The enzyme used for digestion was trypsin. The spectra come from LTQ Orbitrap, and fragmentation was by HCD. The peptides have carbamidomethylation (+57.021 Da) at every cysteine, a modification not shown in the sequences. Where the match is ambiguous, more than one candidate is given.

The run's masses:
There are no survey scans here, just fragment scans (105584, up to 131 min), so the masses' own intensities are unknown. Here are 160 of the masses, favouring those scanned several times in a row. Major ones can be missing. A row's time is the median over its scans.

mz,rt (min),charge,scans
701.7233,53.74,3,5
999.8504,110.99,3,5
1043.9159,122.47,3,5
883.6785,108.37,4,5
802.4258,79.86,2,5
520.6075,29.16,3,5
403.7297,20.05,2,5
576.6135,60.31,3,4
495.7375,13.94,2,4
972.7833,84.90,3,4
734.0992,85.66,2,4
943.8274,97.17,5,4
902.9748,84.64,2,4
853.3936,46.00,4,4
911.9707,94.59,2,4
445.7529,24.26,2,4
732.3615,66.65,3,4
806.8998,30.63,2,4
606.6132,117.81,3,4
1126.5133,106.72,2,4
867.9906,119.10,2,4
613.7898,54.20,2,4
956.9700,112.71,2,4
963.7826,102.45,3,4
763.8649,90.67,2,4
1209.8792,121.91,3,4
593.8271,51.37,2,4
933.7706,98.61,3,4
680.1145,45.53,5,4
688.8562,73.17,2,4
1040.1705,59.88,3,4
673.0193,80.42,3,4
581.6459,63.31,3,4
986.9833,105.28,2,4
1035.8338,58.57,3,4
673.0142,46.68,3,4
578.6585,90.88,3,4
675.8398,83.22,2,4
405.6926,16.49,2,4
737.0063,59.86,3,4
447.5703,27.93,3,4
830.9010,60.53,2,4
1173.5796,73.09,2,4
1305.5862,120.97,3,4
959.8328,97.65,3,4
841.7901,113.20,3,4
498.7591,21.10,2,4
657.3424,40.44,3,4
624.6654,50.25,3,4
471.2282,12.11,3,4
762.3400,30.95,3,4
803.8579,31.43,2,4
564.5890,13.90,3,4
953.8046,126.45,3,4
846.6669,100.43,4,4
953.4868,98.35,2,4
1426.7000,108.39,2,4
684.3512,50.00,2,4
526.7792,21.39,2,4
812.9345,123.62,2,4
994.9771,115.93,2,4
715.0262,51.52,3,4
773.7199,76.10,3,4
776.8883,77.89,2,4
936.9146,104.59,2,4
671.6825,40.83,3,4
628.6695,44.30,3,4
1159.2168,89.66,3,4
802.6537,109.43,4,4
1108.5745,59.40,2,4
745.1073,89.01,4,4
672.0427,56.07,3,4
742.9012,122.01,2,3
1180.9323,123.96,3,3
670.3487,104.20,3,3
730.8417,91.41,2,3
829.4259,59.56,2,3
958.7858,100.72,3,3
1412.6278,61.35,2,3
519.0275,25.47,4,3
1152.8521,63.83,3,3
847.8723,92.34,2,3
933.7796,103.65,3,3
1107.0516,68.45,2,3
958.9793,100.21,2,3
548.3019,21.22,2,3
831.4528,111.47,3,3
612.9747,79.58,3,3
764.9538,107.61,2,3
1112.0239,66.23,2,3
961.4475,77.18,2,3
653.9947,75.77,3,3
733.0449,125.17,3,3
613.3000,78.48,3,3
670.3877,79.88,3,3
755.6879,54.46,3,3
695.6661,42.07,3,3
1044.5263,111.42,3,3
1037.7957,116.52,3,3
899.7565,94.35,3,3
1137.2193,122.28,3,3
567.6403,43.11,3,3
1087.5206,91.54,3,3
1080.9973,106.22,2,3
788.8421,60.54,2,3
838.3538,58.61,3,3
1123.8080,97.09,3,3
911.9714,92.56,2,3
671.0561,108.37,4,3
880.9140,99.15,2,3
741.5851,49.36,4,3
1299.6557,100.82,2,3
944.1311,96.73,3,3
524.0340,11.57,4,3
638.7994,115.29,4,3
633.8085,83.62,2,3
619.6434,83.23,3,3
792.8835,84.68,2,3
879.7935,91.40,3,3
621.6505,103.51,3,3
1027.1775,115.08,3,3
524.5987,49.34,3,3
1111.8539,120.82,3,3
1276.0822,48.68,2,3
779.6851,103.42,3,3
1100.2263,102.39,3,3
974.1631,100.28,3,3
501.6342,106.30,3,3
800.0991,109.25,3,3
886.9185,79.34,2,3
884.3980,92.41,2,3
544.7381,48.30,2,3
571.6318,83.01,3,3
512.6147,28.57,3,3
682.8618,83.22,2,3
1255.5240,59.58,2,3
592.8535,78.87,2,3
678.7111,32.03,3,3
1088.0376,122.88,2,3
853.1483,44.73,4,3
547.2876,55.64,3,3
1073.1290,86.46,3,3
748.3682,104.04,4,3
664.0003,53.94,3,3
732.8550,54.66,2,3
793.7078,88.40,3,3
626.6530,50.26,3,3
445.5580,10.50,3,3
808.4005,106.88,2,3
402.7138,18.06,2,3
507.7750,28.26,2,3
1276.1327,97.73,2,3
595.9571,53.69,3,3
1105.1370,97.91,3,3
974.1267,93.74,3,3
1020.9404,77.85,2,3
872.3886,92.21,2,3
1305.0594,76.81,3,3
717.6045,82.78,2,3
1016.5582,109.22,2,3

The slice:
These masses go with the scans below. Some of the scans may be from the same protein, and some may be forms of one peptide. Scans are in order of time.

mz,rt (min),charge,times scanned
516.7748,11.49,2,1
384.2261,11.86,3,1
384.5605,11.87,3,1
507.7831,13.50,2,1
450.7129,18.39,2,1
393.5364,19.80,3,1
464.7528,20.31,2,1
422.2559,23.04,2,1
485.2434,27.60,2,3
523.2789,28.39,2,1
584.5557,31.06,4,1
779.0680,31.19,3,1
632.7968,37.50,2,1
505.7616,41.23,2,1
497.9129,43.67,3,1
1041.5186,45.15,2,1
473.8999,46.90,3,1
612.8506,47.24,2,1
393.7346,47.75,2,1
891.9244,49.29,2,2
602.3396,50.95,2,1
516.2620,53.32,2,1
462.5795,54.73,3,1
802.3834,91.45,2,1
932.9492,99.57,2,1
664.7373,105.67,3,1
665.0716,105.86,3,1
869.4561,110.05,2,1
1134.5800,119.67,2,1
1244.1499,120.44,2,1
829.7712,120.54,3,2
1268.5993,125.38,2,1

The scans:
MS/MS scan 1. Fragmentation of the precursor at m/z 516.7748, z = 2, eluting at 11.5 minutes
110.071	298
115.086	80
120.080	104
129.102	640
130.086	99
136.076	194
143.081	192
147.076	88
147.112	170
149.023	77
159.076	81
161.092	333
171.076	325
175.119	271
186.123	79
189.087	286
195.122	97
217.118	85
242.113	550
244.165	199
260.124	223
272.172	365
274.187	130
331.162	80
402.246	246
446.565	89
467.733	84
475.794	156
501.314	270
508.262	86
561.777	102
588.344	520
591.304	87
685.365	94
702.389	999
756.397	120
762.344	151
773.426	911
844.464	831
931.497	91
First choice: TSAANSVQVR
P(correct): 99%
Ions assigned: 115.086 AA-CO internal, 143.081 AA internal, 159.076 SA internal, 161.092 a2, 171.076 b2-H2O, 175.119 y1, 189.087 b2, 242.113 b3-H2O, 260.124 b3, 274.187 y2, 331.162 b4, 402.246 y3, 501.314 y4, 508.262 precursor-NH3²⁺, 588.344 y5, 685.365 y6-NH3, 702.389 y6, 756.397 y7-NH3, 773.426 y7, 844.464 y8, 931.497 y9

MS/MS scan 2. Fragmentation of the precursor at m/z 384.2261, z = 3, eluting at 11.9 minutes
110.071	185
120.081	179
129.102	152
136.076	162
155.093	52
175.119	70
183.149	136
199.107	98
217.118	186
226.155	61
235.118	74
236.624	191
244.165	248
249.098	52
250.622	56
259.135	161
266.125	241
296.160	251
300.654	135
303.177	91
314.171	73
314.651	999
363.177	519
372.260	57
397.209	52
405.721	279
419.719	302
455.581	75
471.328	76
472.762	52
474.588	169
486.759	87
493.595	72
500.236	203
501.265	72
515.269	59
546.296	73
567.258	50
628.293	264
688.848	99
First choice: KGSMYIVKPK
P(correct): 90%
Ions assigned: 129.102 y1-H2O, 136.076 immonium Y, 226.155 y2-H2O, 244.165 y2, 372.260 y3, 471.328 y4, 567.258 b5

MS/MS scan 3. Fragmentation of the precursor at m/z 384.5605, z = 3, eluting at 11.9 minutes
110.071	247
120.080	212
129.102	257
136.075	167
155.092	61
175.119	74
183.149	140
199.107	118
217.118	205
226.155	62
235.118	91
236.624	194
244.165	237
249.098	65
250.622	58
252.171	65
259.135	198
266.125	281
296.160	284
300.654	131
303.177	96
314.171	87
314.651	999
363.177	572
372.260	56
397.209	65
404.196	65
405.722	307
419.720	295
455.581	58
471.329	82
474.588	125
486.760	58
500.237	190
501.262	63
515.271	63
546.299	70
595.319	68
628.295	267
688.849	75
First choice: KGSMYIVKPK picked at isotope +1
P(correct): 85%
Ions assigned: 129.102 y1-H2O, 136.075 immonium Y, 226.155 y2-H2O, 244.165 y2, 372.260 y3, 404.196 b4, 471.329 y4

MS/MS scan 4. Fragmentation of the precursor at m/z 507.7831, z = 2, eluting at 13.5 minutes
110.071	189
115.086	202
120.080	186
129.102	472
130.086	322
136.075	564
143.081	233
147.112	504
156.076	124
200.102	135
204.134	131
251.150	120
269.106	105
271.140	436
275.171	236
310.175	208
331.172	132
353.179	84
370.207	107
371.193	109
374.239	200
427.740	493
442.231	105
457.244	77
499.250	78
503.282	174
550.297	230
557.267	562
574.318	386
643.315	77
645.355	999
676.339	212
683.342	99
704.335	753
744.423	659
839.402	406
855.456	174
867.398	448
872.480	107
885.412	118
First choice: AAQVAAEVAGK
P(correct): 99%
Ions assigned: 115.086 a2, 129.102 y1-H2O, 130.086 y1-NH3, 143.081 b2, 147.112 y1, 200.102 AQ internal, 204.134 y2, 271.140 b3, 275.171 y3, 353.179 b4-NH3, 370.207 b4, 371.193 VAAE internal, 374.239 y4, 427.740 y9-H2O²⁺, 503.282 y5, 574.318 y6, 645.355 y7, 744.423 y8, 855.456 y9-NH3, 872.480 y9

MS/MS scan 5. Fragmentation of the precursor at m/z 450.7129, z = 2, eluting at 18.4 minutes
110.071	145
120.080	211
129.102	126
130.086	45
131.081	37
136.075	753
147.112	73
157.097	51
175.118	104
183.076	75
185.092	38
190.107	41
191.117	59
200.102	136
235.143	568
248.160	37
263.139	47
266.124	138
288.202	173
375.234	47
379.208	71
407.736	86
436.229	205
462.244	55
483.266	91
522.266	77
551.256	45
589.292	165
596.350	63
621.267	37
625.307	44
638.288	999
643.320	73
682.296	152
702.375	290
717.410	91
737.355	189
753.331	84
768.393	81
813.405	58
First choice: YVSDNFR
P(correct): 99%
Ions assigned: 120.080 immonium F, 136.075 immonium Y, 175.118 y1, 235.143 a2, 263.139 b2, 436.229 y3, 551.256 y4, 621.267 y5-NH3, 638.288 y5, 737.355 y6
Further peaks fit a co-eluting peptide: HQITYLIHQAK (3+), giving 147.112 y1, 266.124 b2, 379.208 b3, 483.266 y4, 596.350 y5, 643.320 b5

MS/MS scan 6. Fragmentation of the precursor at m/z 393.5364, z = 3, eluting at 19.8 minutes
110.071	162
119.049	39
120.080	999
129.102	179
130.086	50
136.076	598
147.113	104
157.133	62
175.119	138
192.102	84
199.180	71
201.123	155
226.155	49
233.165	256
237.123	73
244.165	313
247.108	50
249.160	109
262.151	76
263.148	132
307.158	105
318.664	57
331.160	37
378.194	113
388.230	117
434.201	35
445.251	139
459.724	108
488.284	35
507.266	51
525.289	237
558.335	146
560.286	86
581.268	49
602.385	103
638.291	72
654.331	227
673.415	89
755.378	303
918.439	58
First choice: FLYTEHNVR
P(correct): 99%
Ions assigned: 110.071 immonium H, 120.080 immonium F, 136.076 immonium Y, 175.119 y1, 233.165 a2, 263.148 y4²⁺, 318.664 y5-H2O²⁺, 378.194 y6²⁺, 388.230 y3, 459.724 y7²⁺, 525.289 y4, 654.331 y5, 755.378 y6, 918.439 y7

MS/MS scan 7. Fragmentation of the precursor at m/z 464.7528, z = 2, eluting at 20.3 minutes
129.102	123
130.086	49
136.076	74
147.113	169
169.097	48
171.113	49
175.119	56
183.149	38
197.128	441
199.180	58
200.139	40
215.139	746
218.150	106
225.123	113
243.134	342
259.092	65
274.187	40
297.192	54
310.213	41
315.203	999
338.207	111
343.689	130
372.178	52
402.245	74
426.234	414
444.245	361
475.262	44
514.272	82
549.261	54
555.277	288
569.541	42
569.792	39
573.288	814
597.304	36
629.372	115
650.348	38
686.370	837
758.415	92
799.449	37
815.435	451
First choice: ELLEEPAK
P(correct): 99%
Ions assigned: 129.102 y1-H2O, 130.086 y1-NH3, 147.113 y1, 169.097 PA internal, 200.139 y2-H2O, 215.139 a2, 218.150 y2, 225.123 b2-H2O, 243.134 b2, 259.092 EE internal, 297.192 y3-H2O, 315.203 y3, 338.207 b3-H2O, 343.689 y6²⁺, 372.178 LEE internal, 426.234 y4-H2O, 444.245 y4, 555.277 y5-H2O, 573.288 y5, 686.370 y6, 799.449 y7
Further peaks fit a co-eluting peptide: IGENIQVR (2+), giving 171.113 b2, 175.119 y1, 274.187 y2, 402.245 y3, 629.372 y5, 758.415 y6, 815.435 y7

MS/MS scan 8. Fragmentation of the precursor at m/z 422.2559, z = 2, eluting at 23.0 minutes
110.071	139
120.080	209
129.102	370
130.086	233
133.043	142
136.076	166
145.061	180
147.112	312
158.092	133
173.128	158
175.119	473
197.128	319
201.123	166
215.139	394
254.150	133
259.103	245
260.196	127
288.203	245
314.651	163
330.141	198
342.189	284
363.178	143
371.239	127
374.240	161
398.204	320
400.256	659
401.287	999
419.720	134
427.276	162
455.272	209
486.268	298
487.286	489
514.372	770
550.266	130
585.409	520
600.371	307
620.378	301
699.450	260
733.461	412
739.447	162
First choice: SGNAIILR
P(correct): 99%
Ions assigned: 145.061 b2, 158.092 y1-NH3, 175.119 y1, 259.103 b3, 288.203 y2, 330.141 b4, 401.287 y3, 514.372 y4, 585.409 y5, 699.450 y6, 739.447 y7-NH3

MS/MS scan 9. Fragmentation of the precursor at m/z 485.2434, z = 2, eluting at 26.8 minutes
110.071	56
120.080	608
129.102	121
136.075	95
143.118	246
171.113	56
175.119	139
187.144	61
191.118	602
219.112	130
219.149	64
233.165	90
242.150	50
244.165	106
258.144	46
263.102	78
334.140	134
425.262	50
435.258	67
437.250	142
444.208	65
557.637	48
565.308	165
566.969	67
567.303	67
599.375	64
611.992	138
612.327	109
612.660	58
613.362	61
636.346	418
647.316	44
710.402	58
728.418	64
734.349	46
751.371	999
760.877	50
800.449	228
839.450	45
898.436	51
First choice: AFDAQYVR
P(correct): 99%
Ions assigned: 120.080 immonium F, 136.075 immonium Y, 175.119 y1, 191.118 a2, 219.112 b2, 263.102 FD internal, 334.140 b3, 437.250 y3, 565.308 y4, 636.346 y5, 734.349 y6-NH3, 751.371 y6, 898.436 y7

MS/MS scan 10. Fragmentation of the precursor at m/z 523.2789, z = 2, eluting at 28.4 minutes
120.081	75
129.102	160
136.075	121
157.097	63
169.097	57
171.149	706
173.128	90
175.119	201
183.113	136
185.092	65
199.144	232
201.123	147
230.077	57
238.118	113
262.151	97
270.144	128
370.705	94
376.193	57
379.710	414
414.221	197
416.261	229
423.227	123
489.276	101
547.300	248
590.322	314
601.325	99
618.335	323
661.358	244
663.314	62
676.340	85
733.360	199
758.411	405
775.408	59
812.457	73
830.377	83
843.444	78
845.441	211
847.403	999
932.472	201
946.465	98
First choice: VVNDAMGALR
P(correct): 99%
Ions assigned: 171.149 a2, 175.119 y1, 199.144 b2, 230.077 ND internal, 416.261 y4, 547.300 y5, 618.335 y6, 733.360 y7, 830.377 y8-NH3, 847.403 y8, 946.465 y9
Further peaks fit a co-eluting peptide: LSSPATLNSR (2+), giving 201.123 b2, 262.151 y2, 376.193 y3, 489.276 y4, 590.322 y5, 661.358 y6, 758.411 y7, 845.441 y8, 932.472 y9

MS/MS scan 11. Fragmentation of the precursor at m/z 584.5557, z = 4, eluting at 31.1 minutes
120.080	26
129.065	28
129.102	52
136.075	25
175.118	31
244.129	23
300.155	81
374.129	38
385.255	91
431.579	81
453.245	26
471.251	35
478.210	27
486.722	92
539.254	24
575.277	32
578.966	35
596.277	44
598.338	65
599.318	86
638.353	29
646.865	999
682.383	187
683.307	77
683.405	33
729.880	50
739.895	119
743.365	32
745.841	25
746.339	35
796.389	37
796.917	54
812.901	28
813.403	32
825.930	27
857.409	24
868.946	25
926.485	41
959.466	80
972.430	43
First choice: AGDKVQSGNDAPIRPGNCLPLR
P(correct): 99%
Ions assigned: 129.065 b2, 175.118 y1, 244.129 DK internal, 374.129 SGND internal, 385.255 y3, 431.579 y11³⁺, 453.245 b5-H2O, 471.251 b5, 478.210 b10-NH3²⁺, 486.722 b10²⁺, 598.338 y10²⁺, 599.318 b6, 638.353 y11-NH3²⁺, 646.865 y11²⁺, 682.383 y12²⁺, 739.895 y13²⁺, 743.365 b8, 796.917 y14²⁺, 857.409 b9, 868.946 y16²⁺, 926.485 y8, 972.430 b10

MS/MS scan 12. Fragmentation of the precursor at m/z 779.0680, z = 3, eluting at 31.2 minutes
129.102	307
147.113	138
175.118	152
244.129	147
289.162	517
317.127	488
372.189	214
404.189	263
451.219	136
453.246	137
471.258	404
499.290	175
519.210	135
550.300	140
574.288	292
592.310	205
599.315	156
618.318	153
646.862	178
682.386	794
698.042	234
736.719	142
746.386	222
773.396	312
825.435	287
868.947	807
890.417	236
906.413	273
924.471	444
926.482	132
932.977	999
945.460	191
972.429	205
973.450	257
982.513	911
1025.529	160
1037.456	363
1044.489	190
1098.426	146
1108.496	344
Same neutral mass as scan 11, in a different charge state and at about the same time. Recurring here: scan 11's b5, b6, b10, y1, y8, y11²⁺, y12²⁺ and y16²⁺.
First choice: AGDKVQSGNDAPIRPGNCLPLR
P(correct): 90%
Ions assigned: 175.118 y1, 244.129 DK internal, 372.189 b4, 453.246 b5-H2O, 471.258 b5, 599.315 b6, 646.862 y11²⁺, 682.386 y12²⁺, 698.042 y19³⁺, 773.396 precursor-NH3³⁺, 825.435 y15²⁺, 868.947 y16²⁺, 924.471 y17-NH3²⁺, 926.482 y8, 932.977 y17²⁺, 972.429 b10, 982.513 y18²⁺

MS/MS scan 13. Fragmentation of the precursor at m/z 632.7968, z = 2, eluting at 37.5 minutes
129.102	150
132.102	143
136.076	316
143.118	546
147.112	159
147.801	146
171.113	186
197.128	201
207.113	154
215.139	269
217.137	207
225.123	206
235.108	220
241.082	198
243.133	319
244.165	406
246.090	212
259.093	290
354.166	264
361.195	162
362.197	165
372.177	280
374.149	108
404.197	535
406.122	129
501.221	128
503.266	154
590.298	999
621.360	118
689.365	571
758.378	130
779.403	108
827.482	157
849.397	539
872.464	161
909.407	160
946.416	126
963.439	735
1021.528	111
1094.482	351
First choice: GIMNCVSVCPK
P(correct): 99%
Ions assigned: 129.102 y1-H2O, 143.118 a2, 147.112 y1, 171.113 b2, 244.165 y2, 246.090 MN internal, 374.149 NCV internal, 404.197 y3, 406.122 MNC internal, 503.266 y4, 590.298 y5, 689.365 y6, 849.397 y7, 946.416 y8-NH3, 963.439 y8, 1094.482 y9

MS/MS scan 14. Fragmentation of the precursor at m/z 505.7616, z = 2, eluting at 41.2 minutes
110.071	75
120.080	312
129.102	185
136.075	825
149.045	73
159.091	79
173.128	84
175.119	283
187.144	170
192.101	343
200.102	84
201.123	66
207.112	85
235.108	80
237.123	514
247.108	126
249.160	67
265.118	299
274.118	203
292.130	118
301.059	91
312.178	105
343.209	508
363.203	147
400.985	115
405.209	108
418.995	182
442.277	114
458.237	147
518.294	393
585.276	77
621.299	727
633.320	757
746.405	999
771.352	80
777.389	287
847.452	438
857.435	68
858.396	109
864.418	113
First choice: YTIDLTER
P(correct): 99%
Ions assigned: 136.075 immonium Y, 175.119 y1, 237.123 a2, 247.108 b2-H2O, 265.118 b2, 405.209 y3, 518.294 y4, 633.320 y5, 746.405 y6, 847.452 y7

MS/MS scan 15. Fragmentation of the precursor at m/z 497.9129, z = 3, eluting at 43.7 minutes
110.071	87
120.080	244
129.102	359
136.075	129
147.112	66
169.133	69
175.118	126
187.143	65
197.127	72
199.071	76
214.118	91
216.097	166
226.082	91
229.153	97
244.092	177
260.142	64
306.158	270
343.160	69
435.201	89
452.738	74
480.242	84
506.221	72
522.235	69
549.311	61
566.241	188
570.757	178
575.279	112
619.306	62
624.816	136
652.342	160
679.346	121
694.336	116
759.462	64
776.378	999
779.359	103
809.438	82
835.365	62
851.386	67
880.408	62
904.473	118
First choice: NEVNMKPIMEMR
P(correct): 90%
Ions assigned: 175.118 y1, 214.118 VN internal, 216.097 a2, 226.082 b2-H2O, 244.092 b2, 260.142 MK internal, 306.158 y2, 343.160 b3, 435.201 y3, 452.738 y7²⁺, 566.241 y4, 575.279 y9²⁺, 624.816 y10²⁺, 776.378 y6, 904.473 y7

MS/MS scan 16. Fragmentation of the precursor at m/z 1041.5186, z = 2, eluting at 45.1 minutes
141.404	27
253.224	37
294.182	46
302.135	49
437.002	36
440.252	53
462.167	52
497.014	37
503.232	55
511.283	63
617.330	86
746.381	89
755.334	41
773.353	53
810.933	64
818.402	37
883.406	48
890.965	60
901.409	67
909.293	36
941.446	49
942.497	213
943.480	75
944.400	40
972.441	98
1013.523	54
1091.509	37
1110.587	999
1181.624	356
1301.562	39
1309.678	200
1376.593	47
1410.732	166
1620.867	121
First choice: unidentified

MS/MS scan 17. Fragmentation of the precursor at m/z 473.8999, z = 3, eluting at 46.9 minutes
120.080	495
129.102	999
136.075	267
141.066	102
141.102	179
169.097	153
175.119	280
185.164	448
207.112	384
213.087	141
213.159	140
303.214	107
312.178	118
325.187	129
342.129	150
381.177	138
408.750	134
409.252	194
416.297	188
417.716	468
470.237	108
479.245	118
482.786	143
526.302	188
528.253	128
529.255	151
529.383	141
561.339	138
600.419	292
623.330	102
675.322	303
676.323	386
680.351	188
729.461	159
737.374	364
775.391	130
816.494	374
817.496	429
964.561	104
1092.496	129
First choice: ADYIHTGIWSEK
P(correct): 60%
Ions assigned: 129.102 y1-H2O, 136.075 immonium Y, 470.237 y8-H2O²⁺, 479.245 y8²⁺, 529.255 b9²⁺

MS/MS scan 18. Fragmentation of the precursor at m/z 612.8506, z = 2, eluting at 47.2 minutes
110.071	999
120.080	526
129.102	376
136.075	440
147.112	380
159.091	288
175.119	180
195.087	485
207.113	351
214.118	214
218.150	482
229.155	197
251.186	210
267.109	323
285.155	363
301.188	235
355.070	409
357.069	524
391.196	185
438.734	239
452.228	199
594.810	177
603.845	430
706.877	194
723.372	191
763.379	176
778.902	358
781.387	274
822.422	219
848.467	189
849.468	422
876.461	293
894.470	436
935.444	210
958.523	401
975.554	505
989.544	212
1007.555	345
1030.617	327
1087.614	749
First choice: HGSAVLESLIAK
P(correct): 99%
Ions assigned: 110.071 immonium H, 129.102 y1-H2O, 147.112 y1, 195.087 b2, 218.150 y2, 391.196 b8²⁺, 438.734 b9-H2O²⁺, 452.228 b5, 603.845 precursor-H2O²⁺, 763.379 b8-H2O, 781.387 b8, 876.461 b9-H2O, 894.470 b9, 989.544 b10-H2O, 1007.555 b10, 1030.617 y10

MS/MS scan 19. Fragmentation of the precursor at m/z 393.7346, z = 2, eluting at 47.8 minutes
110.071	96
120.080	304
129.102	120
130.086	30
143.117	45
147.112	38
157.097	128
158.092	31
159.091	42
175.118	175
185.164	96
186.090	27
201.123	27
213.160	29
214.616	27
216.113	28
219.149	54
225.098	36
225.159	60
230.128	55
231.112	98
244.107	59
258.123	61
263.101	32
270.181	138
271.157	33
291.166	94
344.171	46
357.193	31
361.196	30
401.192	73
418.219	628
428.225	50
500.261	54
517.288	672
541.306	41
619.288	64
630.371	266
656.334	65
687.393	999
First choice: VGLVGWR
P(correct): 99%
Ions assigned: 129.102 a2, 157.097 b2, 158.092 y1-NH3, 159.091 immonium W, 175.118 y1, 185.164 LV-CO internal, 213.160 LV internal, 216.113 GW-CO internal, 244.107 GW internal, 270.181 b3, 344.171 y2-NH3, 361.196 y2, 401.192 y3-NH3, 418.219 y3, 500.261 y4-NH3, 517.288 y4, 630.371 y5, 687.393 y6

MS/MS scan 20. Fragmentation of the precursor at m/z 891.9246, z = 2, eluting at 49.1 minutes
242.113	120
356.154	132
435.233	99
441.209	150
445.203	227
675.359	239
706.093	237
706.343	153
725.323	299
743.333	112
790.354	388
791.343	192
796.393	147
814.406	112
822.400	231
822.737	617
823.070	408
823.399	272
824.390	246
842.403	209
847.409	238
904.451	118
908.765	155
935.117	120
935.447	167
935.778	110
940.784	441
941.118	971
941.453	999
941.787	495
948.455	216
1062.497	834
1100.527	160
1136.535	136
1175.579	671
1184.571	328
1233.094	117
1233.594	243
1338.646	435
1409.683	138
First choice: ASTNAYINTGDGLGMAAR
P(correct): 90%
Ions assigned: 242.113 b3-H2O, 356.154 b4-H2O, 445.203 b5, 675.359 y7, 847.409 y9, 948.455 y10, 1062.497 y11, 1175.579 y12, 1338.646 y13, 1409.683 y14

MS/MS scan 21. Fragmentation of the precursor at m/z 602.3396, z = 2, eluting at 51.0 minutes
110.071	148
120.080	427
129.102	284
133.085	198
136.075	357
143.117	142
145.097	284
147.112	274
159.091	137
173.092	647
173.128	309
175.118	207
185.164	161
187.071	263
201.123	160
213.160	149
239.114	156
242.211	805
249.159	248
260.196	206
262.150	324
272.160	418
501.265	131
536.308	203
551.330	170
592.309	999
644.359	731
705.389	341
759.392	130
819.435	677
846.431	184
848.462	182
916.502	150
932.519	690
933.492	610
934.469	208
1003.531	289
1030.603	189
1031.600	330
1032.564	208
First choice: TAVLNLPYGGAK
P(correct): 99%
Ions assigned: 129.102 y1-H2O, 136.075 immonium Y, 145.097 a2, 147.112 y1, 173.092 b2, 185.164 VL-CO internal, 201.123 y2-NH3, 213.160 VL internal, 272.160 b3, 592.309 y6, 705.389 y7, 819.435 y8, 932.519 y9

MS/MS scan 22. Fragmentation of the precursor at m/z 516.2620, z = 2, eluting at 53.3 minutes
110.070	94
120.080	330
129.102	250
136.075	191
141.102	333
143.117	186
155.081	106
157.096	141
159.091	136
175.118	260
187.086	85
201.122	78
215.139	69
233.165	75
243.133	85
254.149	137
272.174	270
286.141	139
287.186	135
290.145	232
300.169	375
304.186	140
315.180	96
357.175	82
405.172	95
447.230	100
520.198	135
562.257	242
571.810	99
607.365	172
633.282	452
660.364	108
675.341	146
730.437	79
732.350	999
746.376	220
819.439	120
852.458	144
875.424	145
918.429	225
First choice: IWVIDDDR
P(correct): 99%
Ions assigned: 159.091 immonium W, 175.118 y1, 272.174 a2, 290.145 y2, 300.169 b2, 405.172 y3, 520.198 y4, 633.282 y5, 732.350 y6, 918.429 y7

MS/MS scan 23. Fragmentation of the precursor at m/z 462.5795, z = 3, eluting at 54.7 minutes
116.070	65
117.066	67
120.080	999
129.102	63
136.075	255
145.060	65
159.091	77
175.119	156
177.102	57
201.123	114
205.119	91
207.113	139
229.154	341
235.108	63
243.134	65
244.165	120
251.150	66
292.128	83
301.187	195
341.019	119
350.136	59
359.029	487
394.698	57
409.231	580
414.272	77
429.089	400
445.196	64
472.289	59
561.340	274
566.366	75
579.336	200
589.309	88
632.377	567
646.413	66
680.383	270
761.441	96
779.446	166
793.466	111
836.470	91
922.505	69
First choice: FSDLELTGIPHR picked at isotope +1
P(correct): 99%
Ions assigned: 120.080 immonium F, 175.119 y1, 205.119 y3²⁺, 207.113 a2, 235.108 b2, 350.136 b3, 409.231 y3, 445.196 SDLE internal, 579.336 y5, 680.383 y6, 793.466 y7, 922.505 y8

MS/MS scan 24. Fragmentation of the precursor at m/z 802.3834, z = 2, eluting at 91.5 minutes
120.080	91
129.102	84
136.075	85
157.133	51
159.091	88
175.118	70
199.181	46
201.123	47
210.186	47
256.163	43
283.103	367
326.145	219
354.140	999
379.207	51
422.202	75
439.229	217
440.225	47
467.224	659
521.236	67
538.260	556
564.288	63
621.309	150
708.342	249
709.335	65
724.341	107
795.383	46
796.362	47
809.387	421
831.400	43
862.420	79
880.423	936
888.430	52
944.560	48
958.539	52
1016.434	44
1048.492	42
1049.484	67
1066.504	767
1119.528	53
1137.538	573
First choice: (-17.03)-QGNALAWATSGGQGFR
P(correct): 99%
Ions assigned: 120.080 immonium F, 159.091 immonium W, 175.118 y1, 256.163 ALA internal, 283.103 b3, 326.145 a4, 354.140 b4, 379.207 y3, 439.229 a5, 467.224 b5, 521.236 b6-NH3, 538.260 b6, 564.288 y5, 621.309 y6, 708.342 y7, 724.341 b7, 795.383 b8, 809.387 y8, 862.420 y9-H2O, 880.423 y9, 1048.492 y10-H2O, 1049.484 y10-NH3, 1066.504 y10, 1119.528 y11-H2O, 1137.538 y11

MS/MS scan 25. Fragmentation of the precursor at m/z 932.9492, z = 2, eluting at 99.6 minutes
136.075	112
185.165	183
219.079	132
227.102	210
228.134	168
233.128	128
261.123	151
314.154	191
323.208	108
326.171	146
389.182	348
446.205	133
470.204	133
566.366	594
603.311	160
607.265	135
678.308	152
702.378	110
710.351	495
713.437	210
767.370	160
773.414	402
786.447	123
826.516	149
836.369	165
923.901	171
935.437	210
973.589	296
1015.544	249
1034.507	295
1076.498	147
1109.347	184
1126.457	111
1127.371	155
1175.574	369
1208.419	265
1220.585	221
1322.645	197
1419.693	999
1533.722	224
First choice: MSINPFCEIAVEEAVR
P(correct): 99%
Ions assigned: 219.079 b2, 228.134 IN internal, 314.154 b3-H2O, 446.205 b4, 603.311 y5, 702.378 y6, 710.351 y12²⁺, 767.370 y13²⁺, 773.414 y7, 1015.544 y9, 1175.574 y10, 1322.645 y11, 1419.693 y12, 1533.722 y13

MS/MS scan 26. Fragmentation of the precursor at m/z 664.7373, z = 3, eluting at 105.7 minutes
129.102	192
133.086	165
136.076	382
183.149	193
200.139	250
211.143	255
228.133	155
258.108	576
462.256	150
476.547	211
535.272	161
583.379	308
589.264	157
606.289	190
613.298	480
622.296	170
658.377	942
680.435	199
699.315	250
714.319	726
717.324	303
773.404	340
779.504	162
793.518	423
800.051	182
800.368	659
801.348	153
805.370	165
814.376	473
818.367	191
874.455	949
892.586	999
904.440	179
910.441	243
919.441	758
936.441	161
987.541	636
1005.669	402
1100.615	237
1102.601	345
First choice: LKDLIPIVILTDPVVESK
P(correct): 99%
Ions assigned: 129.102 y1-H2O, 462.256 y4, 583.379 b5, 658.377 y6, 680.435 b6, 773.404 y7, 793.518 b7, 874.455 y8, 892.586 b8, 987.541 y9, 1005.669 b9, 1100.615 y10

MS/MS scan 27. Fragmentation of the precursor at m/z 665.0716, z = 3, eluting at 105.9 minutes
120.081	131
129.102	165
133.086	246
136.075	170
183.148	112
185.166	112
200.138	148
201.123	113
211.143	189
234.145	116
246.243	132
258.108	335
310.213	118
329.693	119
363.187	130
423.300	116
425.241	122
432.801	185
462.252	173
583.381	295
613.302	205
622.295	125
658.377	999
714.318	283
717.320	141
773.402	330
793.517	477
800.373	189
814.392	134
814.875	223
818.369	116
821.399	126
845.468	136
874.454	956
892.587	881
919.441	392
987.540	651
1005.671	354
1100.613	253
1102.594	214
First choice: LKDLIPIVILTDPVVESK picked at isotope +1
P(correct): 99%
Ions assigned: 129.102 y1-H2O, 183.148 IP-CO internal, 211.143 IP internal, 234.145 y2, 310.213 PIV internal, 329.693 y6²⁺, 363.187 y3, 425.241 PVVE internal, 462.252 y4, 583.381 b5, 658.377 y6, 773.402 y7, 793.517 b7, 874.454 y8, 892.587 b8, 987.540 y9, 1005.671 b9, 1100.613 y10

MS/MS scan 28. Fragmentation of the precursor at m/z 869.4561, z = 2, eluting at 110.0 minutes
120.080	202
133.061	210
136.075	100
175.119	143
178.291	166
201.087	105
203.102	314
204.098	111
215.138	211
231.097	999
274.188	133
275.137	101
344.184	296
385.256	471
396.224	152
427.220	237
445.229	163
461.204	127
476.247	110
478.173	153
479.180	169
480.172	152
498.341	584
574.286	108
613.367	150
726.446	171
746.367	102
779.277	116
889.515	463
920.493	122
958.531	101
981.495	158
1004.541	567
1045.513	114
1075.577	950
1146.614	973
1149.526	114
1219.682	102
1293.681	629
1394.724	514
First choice: TEITFAADYLDLPLR
P(correct): 99%
Ions assigned: 120.080 immonium F, 136.075 immonium Y, 175.119 y1, 203.102 a2, 215.138 IT internal, 231.097 b2, 344.184 b3, 385.256 y3, 427.220 b4-H2O, 445.229 b4, 498.341 y4, 574.286 b5-H2O, 613.367 y5, 726.446 y6, 889.515 y7, 1004.541 y8, 1075.577 y9, 1146.614 y10, 1293.681 y11, 1394.724 y12

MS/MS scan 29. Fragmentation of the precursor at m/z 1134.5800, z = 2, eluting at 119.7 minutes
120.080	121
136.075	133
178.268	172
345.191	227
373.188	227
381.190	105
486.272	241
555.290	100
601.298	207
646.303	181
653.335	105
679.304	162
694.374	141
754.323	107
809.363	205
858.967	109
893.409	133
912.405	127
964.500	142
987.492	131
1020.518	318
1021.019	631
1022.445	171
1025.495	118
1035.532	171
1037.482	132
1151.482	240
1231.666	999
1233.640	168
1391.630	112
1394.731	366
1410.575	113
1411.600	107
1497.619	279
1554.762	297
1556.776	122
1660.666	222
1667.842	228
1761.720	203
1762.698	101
First choice: DIPAGFLCYPVAQAADITAFK
P(correct): 90%
Ions assigned: 120.080 immonium F, 136.075 immonium Y, 373.188 PAGF internal, 486.272 PAGFL internal, 601.298 b6, 646.303 PAGFLC internal, 694.374 y6, 964.500 y9, 1020.518 y19²⁺, 1021.019 y19²⁺+i, 1037.482 b9, 1231.666 y12, 1394.731 y13, 1554.762 y14, 1667.842 y15

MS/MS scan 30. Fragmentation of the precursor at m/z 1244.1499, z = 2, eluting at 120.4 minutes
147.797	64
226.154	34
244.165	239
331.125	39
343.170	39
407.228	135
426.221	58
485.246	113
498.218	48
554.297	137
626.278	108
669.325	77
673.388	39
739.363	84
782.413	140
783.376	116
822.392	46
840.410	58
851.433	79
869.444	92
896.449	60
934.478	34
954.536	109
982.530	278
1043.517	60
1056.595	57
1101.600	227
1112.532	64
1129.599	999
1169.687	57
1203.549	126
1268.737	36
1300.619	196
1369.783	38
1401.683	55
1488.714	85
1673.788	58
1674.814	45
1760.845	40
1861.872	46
First choice: TNDIAGDGTTTATVLAQAILNEGIK
P(correct): 90%
Ions assigned: 331.125 b3, 498.218 b5-NH3, 673.388 y6, 1056.595 y10, 1169.687 y11, 1268.737 y12, 1300.619 b14-H2O, 1369.783 y13

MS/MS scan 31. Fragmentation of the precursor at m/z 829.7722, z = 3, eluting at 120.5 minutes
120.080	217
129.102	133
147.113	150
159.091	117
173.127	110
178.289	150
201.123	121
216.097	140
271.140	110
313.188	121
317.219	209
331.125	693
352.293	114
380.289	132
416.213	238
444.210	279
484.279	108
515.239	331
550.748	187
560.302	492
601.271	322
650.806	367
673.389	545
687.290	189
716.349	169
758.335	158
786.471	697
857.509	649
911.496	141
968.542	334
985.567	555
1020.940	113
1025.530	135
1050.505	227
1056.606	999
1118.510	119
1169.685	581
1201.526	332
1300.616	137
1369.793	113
The same neutral mass as scan 30, in a different charge state and at about the same time. Recurring here: that scan's b3, y6, y10, y11 and y13.
First choice: TNDIAGDGTTTATVLAQAILNEGIK
P(correct): 99%
Ions assigned: 129.102 y1-H2O, 147.113 y1, 173.127 TV-CO internal, 201.123 TV internal, 216.097 b2, 271.140 AQA internal, 313.188 LAQ internal, 317.219 y3, 331.125 b3, 416.213 a4, 444.210 b4, 484.279 y9-H2O²⁺, 515.239 b5, 560.302 y5, 673.389 y6, 687.290 b7, 786.471 y7, 857.509 y8, 968.542 y9-NH3, 985.567 y9, 1056.606 y10, 1118.510 b12, 1169.685 y11, 1201.526 b13-H2O, 1300.616 b14-H2O, 1369.793 y13

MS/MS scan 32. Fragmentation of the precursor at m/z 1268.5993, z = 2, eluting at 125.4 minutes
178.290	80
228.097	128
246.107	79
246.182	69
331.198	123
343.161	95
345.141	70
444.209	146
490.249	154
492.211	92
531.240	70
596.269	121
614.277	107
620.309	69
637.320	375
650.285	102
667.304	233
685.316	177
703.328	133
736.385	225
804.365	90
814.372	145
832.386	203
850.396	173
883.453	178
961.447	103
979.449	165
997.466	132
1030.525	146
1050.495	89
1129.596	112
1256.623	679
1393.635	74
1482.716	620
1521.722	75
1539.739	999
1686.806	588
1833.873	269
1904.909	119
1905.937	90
First choice: STGIGDTAFFGPEPEFFVFDEVK
P(correct): 99%
Ions assigned: 228.097 b3-H2O, 246.107 b3, 246.182 y2, 343.161 GIGD internal, 345.141 GDTA internal, 490.249 y4, 531.240 b6, 614.277 b7-H2O, 620.309 PEFFV internal, 637.320 y5, 685.316 b8-H2O, 703.328 b8, 736.385 y6, 832.386 b9-H2O, 850.396 b9, 883.453 y7, 979.449 b10-H2O, 997.466 b10, 1030.525 y8, 1256.623 y10, 1482.716 y12, 1521.722 y13-H2O, 1539.739 y13, 1686.806 y14, 1833.873 y15, 1904.909 y16

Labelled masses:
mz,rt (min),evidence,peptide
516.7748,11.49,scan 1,TSAANSVQVR
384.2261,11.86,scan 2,KGSMYIVKPK
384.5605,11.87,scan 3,KGSMYIVKPK picked at isotope +1
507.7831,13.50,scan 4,AAQVAAEVAGK
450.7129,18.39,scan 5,YVSDNFR
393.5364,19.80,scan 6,FLYTEHNVR
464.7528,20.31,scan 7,ELLEEPAK
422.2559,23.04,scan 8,SGNAIILR
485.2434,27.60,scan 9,AFDAQYVR
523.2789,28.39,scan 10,VVNDAMGALR
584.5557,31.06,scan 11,AGDKVQSGNDAPIRPGNCLPLR
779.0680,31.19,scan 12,AGDKVQSGNDAPIRPGNCLPLR
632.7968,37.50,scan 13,GIMNCVSVCPK
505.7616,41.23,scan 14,YTIDLTER
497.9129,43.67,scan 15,NEVNMKPIMEMR
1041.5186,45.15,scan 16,no label
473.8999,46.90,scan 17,ADYIHTGIWSEK (uncertain)
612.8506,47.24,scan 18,HGSAVLESLIAK
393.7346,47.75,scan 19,VGLVGWR
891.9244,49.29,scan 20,ASTNAYINTGDGLGMAAR
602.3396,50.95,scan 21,TAVLNLPYGGAK
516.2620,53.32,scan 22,IWVIDDDR
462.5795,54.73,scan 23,FSDLELTGIPHR picked at isotope +1
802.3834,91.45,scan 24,(-17.03)-QGNALAWATSGGQGFR
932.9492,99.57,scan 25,MSINPFCEIAVEEAVR
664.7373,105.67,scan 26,LKDLIPIVILTDPVVESK
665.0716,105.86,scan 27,LKDLIPIVILTDPVVESK picked at isotope +1
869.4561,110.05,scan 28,TEITFAADYLDLPLR
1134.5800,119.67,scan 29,DIPAGFLCYPVAQAADITAFK
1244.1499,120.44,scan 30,TNDIAGDGTTTATVLAQAILNEGIK
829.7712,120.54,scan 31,TNDIAGDGTTTATVLAQAILNEGIK
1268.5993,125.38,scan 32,STGIGDTAFFGPEPEFFVFDEVK